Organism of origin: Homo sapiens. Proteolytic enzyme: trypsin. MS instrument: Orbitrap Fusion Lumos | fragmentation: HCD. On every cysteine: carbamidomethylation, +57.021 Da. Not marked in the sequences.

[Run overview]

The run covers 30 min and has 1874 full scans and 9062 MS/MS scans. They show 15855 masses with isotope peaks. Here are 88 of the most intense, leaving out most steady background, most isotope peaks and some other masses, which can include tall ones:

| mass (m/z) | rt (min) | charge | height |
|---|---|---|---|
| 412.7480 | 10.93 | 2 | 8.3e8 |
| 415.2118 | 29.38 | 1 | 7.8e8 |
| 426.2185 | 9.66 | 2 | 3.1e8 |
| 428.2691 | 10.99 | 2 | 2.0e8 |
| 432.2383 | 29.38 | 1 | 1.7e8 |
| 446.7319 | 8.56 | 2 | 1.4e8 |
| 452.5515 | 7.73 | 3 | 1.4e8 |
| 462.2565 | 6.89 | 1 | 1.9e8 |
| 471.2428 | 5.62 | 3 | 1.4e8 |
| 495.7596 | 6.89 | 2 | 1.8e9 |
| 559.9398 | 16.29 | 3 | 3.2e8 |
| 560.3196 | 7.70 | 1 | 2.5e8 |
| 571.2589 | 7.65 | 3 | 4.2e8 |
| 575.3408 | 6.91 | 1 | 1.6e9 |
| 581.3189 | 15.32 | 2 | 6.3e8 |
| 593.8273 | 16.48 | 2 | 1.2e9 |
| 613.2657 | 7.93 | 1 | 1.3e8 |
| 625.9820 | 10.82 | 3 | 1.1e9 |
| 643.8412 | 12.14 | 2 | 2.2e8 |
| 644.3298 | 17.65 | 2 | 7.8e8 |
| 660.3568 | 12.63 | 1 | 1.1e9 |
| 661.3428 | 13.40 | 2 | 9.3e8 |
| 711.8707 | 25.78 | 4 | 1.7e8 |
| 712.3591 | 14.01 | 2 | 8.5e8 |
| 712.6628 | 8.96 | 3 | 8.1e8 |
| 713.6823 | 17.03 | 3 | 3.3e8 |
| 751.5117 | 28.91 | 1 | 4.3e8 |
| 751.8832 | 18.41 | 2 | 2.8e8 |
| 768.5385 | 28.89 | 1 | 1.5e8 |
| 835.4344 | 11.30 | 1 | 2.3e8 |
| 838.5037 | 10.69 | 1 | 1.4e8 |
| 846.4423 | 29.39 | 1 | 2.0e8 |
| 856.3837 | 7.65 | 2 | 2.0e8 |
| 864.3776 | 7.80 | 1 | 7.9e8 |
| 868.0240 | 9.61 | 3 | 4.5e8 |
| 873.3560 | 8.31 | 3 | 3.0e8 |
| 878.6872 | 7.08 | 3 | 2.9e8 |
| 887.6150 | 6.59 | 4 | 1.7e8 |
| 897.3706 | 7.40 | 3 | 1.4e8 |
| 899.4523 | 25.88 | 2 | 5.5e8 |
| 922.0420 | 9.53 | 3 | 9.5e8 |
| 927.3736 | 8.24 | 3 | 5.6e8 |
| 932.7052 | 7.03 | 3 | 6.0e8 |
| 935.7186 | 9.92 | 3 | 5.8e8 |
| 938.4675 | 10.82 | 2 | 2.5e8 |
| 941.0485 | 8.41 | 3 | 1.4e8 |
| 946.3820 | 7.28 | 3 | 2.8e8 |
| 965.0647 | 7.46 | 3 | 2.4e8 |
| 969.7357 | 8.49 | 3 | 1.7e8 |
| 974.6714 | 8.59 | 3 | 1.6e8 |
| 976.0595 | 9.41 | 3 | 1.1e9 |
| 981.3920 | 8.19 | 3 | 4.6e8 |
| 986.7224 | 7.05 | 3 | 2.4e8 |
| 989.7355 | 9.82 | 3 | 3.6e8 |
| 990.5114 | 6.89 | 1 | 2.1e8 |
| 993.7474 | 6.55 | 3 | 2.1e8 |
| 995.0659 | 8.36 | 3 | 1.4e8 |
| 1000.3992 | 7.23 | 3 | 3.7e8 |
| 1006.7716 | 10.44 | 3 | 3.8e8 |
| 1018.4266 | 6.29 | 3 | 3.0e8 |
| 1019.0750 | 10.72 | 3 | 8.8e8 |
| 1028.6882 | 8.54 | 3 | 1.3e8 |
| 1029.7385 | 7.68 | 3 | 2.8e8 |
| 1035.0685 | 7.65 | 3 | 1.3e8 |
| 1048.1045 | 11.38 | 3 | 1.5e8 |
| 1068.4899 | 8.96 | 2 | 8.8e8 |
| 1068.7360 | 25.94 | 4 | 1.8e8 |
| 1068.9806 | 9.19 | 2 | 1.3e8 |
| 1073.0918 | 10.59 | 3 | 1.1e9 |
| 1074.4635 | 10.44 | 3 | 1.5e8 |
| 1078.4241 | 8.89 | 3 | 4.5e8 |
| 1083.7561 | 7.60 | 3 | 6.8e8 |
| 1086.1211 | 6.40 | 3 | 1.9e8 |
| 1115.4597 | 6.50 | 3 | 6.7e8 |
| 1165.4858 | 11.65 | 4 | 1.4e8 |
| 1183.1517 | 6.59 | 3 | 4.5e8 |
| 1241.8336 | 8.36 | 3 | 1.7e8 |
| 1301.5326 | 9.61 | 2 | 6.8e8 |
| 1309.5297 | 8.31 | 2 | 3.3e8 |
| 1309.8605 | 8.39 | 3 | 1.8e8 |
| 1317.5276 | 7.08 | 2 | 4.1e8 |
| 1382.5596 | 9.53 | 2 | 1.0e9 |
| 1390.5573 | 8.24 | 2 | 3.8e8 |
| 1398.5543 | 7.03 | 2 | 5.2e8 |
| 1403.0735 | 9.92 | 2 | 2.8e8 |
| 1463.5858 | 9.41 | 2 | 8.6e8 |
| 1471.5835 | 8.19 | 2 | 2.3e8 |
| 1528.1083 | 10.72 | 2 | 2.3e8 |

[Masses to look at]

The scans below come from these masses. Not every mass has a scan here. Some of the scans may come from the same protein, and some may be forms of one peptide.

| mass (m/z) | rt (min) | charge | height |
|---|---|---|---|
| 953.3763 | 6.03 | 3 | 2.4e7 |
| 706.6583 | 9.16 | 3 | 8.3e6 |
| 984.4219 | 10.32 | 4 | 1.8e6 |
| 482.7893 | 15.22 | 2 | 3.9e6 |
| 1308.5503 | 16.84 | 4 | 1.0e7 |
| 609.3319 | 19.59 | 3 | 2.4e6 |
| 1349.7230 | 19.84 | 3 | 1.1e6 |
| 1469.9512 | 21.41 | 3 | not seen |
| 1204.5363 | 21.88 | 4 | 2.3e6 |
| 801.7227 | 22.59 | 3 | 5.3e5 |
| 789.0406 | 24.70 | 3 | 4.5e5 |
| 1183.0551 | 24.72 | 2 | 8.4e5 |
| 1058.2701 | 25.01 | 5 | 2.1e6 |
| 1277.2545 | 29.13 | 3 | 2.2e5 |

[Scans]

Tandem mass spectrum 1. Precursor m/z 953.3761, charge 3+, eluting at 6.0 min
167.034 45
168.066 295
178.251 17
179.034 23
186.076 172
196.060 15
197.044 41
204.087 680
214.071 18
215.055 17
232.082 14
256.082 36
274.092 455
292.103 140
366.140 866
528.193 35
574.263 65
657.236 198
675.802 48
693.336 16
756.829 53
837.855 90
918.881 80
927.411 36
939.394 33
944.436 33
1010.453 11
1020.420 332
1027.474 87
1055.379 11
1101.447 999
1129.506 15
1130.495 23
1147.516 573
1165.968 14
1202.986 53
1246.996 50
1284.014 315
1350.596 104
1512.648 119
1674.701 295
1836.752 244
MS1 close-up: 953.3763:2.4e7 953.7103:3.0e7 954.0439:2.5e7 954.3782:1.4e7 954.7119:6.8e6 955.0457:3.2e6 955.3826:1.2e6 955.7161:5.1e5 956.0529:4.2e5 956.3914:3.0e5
Fragment matches: no ion series assigned
Likeliest peptide: no peptide assigned

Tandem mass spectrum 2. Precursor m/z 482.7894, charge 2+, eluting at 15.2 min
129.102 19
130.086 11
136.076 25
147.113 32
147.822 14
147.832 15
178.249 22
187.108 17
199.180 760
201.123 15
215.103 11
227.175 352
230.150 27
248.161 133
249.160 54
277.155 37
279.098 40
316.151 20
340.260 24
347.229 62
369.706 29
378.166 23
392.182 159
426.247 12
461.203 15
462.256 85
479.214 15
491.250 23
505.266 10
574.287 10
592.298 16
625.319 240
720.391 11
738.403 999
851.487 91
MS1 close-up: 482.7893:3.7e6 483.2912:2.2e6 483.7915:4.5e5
Fragment matches: y1 = 147.113; y5 = 625.319; y6 = 738.403; y6(2+) = 369.706; y7 = 851.487; y7(2+) = 426.247; b2 = 227.175; b3 = 340.260; y1-H2O = 129.102; y1-NH3 = 130.086; y6-H2O = 720.391; a2 = 199.180; int SI = 201.123; int IY-CO = 249.160; int IY = 277.155; int IDS = 316.151; int DSIY = 479.214; Y immonium = 136.076
Likeliest peptide: ILIDSIYK
Assignment confidence: 65%
Other candidates: none of these [35%]

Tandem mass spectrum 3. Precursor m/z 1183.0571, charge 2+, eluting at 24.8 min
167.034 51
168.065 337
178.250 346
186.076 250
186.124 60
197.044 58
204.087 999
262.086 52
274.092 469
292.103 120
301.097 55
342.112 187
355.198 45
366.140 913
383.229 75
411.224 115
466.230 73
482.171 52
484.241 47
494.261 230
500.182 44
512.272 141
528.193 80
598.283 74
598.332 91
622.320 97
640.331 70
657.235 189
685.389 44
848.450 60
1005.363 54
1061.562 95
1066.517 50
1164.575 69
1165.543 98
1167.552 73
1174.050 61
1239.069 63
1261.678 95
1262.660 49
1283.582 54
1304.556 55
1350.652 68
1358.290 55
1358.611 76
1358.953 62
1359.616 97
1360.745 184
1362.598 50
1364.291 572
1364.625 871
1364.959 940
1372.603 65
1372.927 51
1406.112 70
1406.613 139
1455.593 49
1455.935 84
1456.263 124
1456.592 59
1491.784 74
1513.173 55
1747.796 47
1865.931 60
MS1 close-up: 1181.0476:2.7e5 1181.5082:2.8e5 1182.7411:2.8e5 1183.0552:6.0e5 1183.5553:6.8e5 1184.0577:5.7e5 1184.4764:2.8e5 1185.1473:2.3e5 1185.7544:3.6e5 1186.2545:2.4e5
Fragment matches: y2 = 342.112; y4 = 500.182; y9 = 1005.363; y12 = 1304.556; b7 = 685.389; b8 = 848.450; b10 = 1061.562; b12 = 1261.678; b13 = 1360.745; b14 = 1491.784; b18 = 1865.931; y4-H2O = 482.171; parent-H2O(2+) = 1174.050
Likeliest peptide: STGKPTLYNVSLVMSDTAGTCY
Assignment confidence: 90%

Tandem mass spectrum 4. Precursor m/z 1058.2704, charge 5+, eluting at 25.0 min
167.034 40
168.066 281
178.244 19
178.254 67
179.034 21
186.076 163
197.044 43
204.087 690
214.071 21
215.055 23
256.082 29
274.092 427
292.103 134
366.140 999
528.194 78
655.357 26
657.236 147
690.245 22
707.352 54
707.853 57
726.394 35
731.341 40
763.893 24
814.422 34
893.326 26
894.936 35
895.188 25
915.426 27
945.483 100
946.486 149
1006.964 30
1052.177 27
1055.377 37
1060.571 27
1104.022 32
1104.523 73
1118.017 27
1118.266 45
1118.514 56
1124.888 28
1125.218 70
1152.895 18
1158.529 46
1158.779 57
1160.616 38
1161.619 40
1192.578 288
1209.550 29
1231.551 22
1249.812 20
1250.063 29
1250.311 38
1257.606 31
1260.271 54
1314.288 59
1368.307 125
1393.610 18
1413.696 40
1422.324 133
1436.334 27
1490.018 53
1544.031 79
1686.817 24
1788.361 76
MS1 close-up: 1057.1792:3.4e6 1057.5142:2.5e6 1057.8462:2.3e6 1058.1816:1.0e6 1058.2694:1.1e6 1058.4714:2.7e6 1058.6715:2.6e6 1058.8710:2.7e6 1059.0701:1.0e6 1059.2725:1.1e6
Fragment matches: y6 = 731.341; y8 = 915.426; y10 = 1257.606; y12 = 1413.696; y12(2+) = 707.352; y13(2+) = 763.893; y14(2+) = 814.422; b6 = 655.357; b7 = 726.394; HexNAc-2H2O = 168.066; HexNAc-H2O = 186.076; HexNAc = 204.087; NeuAc-H2O = 274.092; NeuAc = 292.103; HexHexNAc = 366.140; Hex2HexNAc = 528.194; HexHexNAcNeuAc = 657.236; Y0(3+) = 1124.888; Y1(3+) = 1192.578; Y2(3+) = 1260.271; Y3(3+) = 1314.288; Y4(3+) = 1368.307; Y5(3+) = 1422.324; Y0(2+) = 1686.817; Y1(2+) = 1788.361; y12(2+) M+1 = 707.853; Y0(3+) M+1 = 1125.218
Likeliest peptide: FSLLGHASISCTVEN[+1913.6770]ETIGVWRPSPPTCEK as its M+1 isotope
Assignment confidence: 90%

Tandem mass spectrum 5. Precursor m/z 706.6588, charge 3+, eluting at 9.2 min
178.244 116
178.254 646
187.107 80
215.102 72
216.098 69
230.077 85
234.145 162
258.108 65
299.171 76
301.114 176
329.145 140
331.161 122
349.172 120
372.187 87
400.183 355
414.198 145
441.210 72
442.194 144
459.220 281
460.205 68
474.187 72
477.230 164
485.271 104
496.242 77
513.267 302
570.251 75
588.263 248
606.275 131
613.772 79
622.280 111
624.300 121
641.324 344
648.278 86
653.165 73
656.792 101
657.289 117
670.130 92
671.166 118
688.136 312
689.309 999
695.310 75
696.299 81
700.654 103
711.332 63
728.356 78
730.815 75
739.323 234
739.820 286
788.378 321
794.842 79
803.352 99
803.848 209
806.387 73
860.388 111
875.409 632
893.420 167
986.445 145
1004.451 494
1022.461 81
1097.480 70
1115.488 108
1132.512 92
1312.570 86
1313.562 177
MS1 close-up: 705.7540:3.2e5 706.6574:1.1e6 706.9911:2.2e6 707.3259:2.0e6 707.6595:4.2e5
Fragment matches: no ion series assigned
Likeliest peptide: unidentified

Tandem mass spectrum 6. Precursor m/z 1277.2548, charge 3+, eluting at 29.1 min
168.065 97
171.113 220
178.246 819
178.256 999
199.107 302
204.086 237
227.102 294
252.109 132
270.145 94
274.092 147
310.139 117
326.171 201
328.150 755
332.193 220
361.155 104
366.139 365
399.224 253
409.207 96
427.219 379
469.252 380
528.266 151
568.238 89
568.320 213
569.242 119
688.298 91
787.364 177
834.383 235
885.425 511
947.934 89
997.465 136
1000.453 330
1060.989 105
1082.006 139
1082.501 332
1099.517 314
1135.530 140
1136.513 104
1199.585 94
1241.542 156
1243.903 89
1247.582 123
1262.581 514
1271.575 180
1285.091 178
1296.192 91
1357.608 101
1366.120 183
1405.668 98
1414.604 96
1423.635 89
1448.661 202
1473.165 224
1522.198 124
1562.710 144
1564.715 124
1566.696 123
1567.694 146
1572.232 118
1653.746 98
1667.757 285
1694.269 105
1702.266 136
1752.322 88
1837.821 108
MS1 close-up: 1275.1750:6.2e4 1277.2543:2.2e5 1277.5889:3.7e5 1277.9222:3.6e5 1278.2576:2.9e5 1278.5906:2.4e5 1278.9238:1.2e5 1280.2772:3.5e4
Fragment matches: no ion series assigned
Likeliest peptide: none found

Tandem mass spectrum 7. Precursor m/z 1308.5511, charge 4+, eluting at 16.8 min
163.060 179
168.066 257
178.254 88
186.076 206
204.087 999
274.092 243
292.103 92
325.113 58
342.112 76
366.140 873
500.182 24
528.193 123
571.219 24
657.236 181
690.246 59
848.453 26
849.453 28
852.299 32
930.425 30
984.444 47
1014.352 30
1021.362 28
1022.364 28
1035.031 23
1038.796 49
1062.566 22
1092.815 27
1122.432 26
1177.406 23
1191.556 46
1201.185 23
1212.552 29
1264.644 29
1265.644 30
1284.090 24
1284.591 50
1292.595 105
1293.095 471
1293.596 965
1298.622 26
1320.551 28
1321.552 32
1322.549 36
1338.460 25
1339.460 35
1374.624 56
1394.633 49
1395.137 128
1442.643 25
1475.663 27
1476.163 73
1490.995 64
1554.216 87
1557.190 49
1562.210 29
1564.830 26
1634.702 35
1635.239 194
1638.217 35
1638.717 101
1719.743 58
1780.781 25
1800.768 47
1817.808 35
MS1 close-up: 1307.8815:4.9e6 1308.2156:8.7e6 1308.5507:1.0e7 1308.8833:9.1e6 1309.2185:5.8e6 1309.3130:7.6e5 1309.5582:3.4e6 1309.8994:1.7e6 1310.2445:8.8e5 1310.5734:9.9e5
Fragment matches: no ion series assigned
Likeliest peptide: not identified

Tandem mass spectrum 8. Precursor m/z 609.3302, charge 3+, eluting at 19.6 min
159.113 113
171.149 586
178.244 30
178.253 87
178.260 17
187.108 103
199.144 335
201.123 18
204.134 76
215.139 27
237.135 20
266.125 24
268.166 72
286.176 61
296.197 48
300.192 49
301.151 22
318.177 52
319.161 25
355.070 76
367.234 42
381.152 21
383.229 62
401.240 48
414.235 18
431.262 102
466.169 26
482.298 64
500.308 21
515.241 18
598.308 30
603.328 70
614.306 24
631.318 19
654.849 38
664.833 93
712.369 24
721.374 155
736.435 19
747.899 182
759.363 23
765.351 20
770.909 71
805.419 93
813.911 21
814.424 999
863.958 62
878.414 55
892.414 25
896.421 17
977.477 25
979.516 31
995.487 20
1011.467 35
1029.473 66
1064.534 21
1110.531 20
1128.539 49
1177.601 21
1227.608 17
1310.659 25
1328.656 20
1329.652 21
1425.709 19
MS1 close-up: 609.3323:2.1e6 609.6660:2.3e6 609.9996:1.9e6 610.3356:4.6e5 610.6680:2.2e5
Fragment matches: y2 = 204.134; y3 = 318.177; y4 = 431.262; y7 = 892.414; y8 = 1029.473; y8(2+) = 515.241; y9 = 1128.539; y10 = 1227.608; y10(2+) = 614.306; y11 = 1328.656; y11(2+) = 664.833; y12(2+) = 721.374; y13(2+) = 770.909; y14(2+) = 814.424; y15(2+) = 863.958; b2 = 199.144; b3 = 286.176; y2-NH3 = 187.108; y3-NH3 = 301.151; y4-NH3 = 414.235; y8-H2O = 1011.467; y9-H2O = 1110.531; y12-H2O(2+) = 712.369; y14-H2O(2+) = 805.419; b3-H2O = 268.166; b4-H2O = 367.234; a2 = 171.149; parent-H2O(3+) = 603.328; int TV = 201.123; int LT = 215.139; int VH = 237.135; int HQ = 266.125; int SVL = 300.192; int HQD = 381.152; int SVLT = 401.240; y11 M+1 = 1329.652
Likeliest peptide: VVSVLTVVHQDW[+31.9898]LNGK
Assignment confidence: 90%

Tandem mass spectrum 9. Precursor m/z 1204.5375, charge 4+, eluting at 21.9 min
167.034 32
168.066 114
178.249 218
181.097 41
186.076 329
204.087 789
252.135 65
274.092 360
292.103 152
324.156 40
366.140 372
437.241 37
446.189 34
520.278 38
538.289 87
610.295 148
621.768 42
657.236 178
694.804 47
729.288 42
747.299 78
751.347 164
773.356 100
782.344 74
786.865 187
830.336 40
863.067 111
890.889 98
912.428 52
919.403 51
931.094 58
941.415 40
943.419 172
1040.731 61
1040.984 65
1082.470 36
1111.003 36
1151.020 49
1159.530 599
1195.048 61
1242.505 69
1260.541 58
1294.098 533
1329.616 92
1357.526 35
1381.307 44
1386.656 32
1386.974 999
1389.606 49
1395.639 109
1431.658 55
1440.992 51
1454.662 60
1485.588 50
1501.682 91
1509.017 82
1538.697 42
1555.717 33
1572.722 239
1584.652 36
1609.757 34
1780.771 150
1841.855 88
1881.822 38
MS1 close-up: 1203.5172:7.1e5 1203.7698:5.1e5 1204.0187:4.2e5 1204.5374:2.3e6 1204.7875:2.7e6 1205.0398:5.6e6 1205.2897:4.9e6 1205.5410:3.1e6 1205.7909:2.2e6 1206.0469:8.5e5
Fragment matches: y5 = 610.295; y7 = 782.344; y8 = 919.403; y9 = 1082.470; y10 = 1242.505; y11 = 1357.526; y12 = 1485.588; y13 = 1584.652; y15 = 1780.771; y15(2+) = 890.889; y16 = 1881.822; y16(2+) = 941.415; y19(2+) = 1111.003; y20(2+) = 1159.530; y20(3+) = 773.356; y21(2+) = 1195.048; y23(2+) = 1294.098; y23(3+) = 863.067; y24(2+) = 1329.616; b7 = 747.299; b9 = 943.419; b12 = 1260.541; b14 = 1501.682; b15 = 1572.722; b18 = 1841.855; y20-NH3(2+) = 1151.020; b7-H2O = 729.288; HexNAc-2H2O = 168.066; HexNAc-H2O = 186.076; HexNAc = 204.087; NeuAc-H2O = 274.092; NeuAc = 292.103; HexHexNAc = 366.140; HexHexNAcNeuAc = 657.236; Y0(3+) = 1386.974; Y1(3+) = 1454.662; int PPE = 324.156; int PPEL = 437.241; int STEQ = 446.189; int PPELT = 538.289
Likeliest peptide: IPSCDSSPVSTEQLAPTAPPELTPVVQDCYHGDGQSYR, carrying O-linked sugar of composition HexNAc1Hex1NeuAc1 (+656.228 Da) at an undetermined site
Assignment confidence: 90%

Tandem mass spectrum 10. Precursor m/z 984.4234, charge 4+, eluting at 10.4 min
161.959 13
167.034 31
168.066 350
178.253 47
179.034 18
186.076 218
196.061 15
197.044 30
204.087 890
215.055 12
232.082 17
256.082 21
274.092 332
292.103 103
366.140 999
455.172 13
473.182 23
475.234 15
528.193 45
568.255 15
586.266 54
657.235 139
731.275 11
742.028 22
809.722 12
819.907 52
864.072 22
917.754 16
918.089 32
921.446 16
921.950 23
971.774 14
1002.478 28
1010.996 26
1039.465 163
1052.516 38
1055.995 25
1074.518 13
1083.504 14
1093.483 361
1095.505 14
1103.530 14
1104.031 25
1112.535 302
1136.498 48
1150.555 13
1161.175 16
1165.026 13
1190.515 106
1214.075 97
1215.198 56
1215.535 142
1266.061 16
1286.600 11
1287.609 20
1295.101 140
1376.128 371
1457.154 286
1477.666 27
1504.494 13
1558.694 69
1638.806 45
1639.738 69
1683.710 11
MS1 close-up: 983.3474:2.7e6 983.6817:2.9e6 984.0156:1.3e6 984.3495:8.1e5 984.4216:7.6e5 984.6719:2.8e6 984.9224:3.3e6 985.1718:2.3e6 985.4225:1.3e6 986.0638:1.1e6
Fragment matches: no ion series assigned
Likeliest peptide: no reliable match

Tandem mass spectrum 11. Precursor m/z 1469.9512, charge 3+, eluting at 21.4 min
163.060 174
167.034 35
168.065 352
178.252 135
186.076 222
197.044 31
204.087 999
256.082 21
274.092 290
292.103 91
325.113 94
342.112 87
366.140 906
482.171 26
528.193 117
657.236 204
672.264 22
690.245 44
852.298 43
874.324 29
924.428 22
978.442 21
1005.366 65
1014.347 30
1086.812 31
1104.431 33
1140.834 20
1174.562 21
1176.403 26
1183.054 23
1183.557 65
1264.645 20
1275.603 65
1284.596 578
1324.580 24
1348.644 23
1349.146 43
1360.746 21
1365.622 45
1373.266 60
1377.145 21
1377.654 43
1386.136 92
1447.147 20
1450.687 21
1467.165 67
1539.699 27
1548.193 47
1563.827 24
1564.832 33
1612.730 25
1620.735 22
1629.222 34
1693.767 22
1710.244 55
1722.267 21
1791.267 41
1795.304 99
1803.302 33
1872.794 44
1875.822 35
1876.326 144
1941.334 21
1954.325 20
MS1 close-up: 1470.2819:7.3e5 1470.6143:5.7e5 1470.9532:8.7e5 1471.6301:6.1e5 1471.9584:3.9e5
Fragment matches: y2 = 342.112; y6 = 672.264; y8 = 874.324; y9 = 1005.366; y10 = 1104.431; b13 = 1360.746; y4-H2O = 482.171; HexNAc-2H2O = 168.065; HexNAc-H2O = 186.076; HexNAc = 204.087; NeuAc-H2O = 274.092; NeuAc = 292.103; HexHexNAc = 366.140; Hex2HexNAc = 528.193; HexHexNAcNeuAc = 657.236; Y2(3+) = 924.428; Y3(3+) = 978.442; Y0(2+) = 1183.054; Y1(2+) = 1284.596; Y2(2+) = 1386.136; Y3(2+) = 1467.165; Y4(2+) = 1548.193; Y5(2+) = 1629.222
Likeliest peptide: STGKPTLYN[+2042.7196]VSLVMSDTAGTCY
Assignment confidence: 90%

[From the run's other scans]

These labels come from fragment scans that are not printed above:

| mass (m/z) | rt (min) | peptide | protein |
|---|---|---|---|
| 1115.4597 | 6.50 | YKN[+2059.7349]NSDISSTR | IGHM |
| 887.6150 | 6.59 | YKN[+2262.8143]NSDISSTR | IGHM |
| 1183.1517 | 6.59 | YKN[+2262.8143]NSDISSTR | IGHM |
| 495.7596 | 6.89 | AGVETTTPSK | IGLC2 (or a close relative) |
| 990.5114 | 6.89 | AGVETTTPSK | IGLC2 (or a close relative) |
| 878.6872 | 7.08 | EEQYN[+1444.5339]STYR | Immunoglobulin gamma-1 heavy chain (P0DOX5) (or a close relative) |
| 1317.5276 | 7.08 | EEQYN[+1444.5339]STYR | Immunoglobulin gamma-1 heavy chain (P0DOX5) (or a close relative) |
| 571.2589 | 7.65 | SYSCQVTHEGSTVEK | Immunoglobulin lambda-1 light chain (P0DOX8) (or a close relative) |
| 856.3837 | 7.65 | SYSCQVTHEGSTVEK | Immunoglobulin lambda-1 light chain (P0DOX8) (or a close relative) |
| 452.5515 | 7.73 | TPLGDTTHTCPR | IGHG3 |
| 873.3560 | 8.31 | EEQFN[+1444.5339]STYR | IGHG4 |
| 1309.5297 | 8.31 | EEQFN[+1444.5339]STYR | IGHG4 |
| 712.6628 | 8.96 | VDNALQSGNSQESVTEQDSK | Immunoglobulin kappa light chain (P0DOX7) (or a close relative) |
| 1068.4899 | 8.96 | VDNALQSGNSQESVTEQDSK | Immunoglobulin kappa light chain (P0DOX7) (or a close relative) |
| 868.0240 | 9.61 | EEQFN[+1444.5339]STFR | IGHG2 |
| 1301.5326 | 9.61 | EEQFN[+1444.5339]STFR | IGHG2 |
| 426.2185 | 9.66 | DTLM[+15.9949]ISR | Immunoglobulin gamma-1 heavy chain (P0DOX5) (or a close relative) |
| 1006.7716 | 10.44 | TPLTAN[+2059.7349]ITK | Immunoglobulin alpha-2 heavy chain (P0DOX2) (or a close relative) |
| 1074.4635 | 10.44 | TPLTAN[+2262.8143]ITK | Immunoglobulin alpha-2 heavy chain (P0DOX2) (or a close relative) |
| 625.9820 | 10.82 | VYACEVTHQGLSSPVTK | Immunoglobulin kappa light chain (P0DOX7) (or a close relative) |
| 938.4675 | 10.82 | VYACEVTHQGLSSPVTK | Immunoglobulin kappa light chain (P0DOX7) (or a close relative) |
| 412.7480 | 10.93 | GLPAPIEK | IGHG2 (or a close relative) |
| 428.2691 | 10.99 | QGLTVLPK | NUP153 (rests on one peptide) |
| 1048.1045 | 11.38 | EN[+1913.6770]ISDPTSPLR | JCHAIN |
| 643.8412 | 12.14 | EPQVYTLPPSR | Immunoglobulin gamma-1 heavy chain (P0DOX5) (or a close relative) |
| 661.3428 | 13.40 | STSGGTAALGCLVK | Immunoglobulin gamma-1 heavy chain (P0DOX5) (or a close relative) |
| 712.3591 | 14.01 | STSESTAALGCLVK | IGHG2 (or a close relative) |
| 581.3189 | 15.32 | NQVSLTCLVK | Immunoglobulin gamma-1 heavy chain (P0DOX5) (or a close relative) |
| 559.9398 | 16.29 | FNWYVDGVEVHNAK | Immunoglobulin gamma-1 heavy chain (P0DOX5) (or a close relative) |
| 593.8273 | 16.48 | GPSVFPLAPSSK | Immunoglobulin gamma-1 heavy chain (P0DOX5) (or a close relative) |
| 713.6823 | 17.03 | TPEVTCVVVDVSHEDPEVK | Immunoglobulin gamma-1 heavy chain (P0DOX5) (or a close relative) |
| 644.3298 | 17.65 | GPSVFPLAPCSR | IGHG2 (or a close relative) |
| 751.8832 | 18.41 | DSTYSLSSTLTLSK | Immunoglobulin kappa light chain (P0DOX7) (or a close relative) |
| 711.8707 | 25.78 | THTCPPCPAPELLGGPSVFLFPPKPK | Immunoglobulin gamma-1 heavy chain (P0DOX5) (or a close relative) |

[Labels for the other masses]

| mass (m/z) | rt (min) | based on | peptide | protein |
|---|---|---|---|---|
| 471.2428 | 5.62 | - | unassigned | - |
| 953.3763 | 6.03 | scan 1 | unassigned | - |
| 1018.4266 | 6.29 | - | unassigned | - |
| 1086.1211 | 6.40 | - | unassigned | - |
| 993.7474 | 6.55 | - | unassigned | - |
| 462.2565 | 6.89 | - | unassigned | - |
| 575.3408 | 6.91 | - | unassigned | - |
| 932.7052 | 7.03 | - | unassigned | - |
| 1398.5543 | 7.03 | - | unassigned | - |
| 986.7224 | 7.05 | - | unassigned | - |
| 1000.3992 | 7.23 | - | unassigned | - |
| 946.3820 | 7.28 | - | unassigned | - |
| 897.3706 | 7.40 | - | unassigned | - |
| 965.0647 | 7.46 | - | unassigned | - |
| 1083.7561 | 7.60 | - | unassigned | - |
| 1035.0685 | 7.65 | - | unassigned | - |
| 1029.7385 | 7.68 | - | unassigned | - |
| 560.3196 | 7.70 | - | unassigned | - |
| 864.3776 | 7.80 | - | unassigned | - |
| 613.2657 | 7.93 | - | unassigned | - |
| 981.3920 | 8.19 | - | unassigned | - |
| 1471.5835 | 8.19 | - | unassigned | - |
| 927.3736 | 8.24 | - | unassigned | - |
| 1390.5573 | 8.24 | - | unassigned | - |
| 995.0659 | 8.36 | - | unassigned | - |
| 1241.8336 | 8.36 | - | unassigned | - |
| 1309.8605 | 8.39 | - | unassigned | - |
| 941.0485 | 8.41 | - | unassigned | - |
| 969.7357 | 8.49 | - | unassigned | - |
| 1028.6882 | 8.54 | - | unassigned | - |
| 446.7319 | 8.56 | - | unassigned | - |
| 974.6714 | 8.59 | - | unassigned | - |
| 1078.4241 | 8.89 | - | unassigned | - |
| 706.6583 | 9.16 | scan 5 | unassigned | - |
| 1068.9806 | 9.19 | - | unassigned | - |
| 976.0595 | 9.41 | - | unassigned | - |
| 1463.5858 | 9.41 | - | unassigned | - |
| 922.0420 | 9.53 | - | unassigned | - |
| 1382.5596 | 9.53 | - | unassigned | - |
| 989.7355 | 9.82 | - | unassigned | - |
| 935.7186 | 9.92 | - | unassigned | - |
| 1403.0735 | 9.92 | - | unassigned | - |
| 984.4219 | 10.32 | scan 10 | unassigned | - |
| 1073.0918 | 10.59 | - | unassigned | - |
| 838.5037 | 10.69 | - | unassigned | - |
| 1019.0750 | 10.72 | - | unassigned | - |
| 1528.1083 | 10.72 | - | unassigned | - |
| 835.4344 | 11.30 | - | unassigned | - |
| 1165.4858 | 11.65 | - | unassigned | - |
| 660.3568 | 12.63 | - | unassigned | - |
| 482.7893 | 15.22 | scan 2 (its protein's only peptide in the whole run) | ILIDSIYK (uncertain) | PLCH1, if the peptide is right (rests on one peptide) |
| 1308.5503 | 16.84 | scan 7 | unassigned | - |
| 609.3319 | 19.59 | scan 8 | VVSVLTVVHQDW[+31.9898]LNGK | IGHG2 |
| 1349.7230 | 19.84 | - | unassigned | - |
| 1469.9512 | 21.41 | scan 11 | STGKPTLYN[+2042.7196]VSLVMSDTAGTCY | Immunoglobulin mu heavy chain (P0DOX6) |
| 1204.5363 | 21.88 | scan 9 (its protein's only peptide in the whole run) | IPSCDSSPVSTEQLAPTAPPELTPVVQDCYHGDGQSYR, carrying O-linked sugar of composition HexNAc1Hex1NeuAc1 (+656.228 Da) at an undetermined site | PLG (rests on one peptide) |
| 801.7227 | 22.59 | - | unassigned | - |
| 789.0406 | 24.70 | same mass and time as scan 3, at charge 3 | STGKPTLYNVSLVMSDTAGTCY | Immunoglobulin mu heavy chain (P0DOX6) |
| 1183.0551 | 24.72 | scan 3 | STGKPTLYNVSLVMSDTAGTCY | Immunoglobulin mu heavy chain (P0DOX6) |
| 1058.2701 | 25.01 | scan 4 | FSLLGHASISCTVEN[+1913.6770]ETIGVWRPSPPTCEK as its M+1 isotope | C4BPA |
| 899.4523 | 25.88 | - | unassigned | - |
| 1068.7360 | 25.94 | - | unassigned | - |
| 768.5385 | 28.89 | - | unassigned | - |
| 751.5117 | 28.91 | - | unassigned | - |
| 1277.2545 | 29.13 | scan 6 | unassigned | - |
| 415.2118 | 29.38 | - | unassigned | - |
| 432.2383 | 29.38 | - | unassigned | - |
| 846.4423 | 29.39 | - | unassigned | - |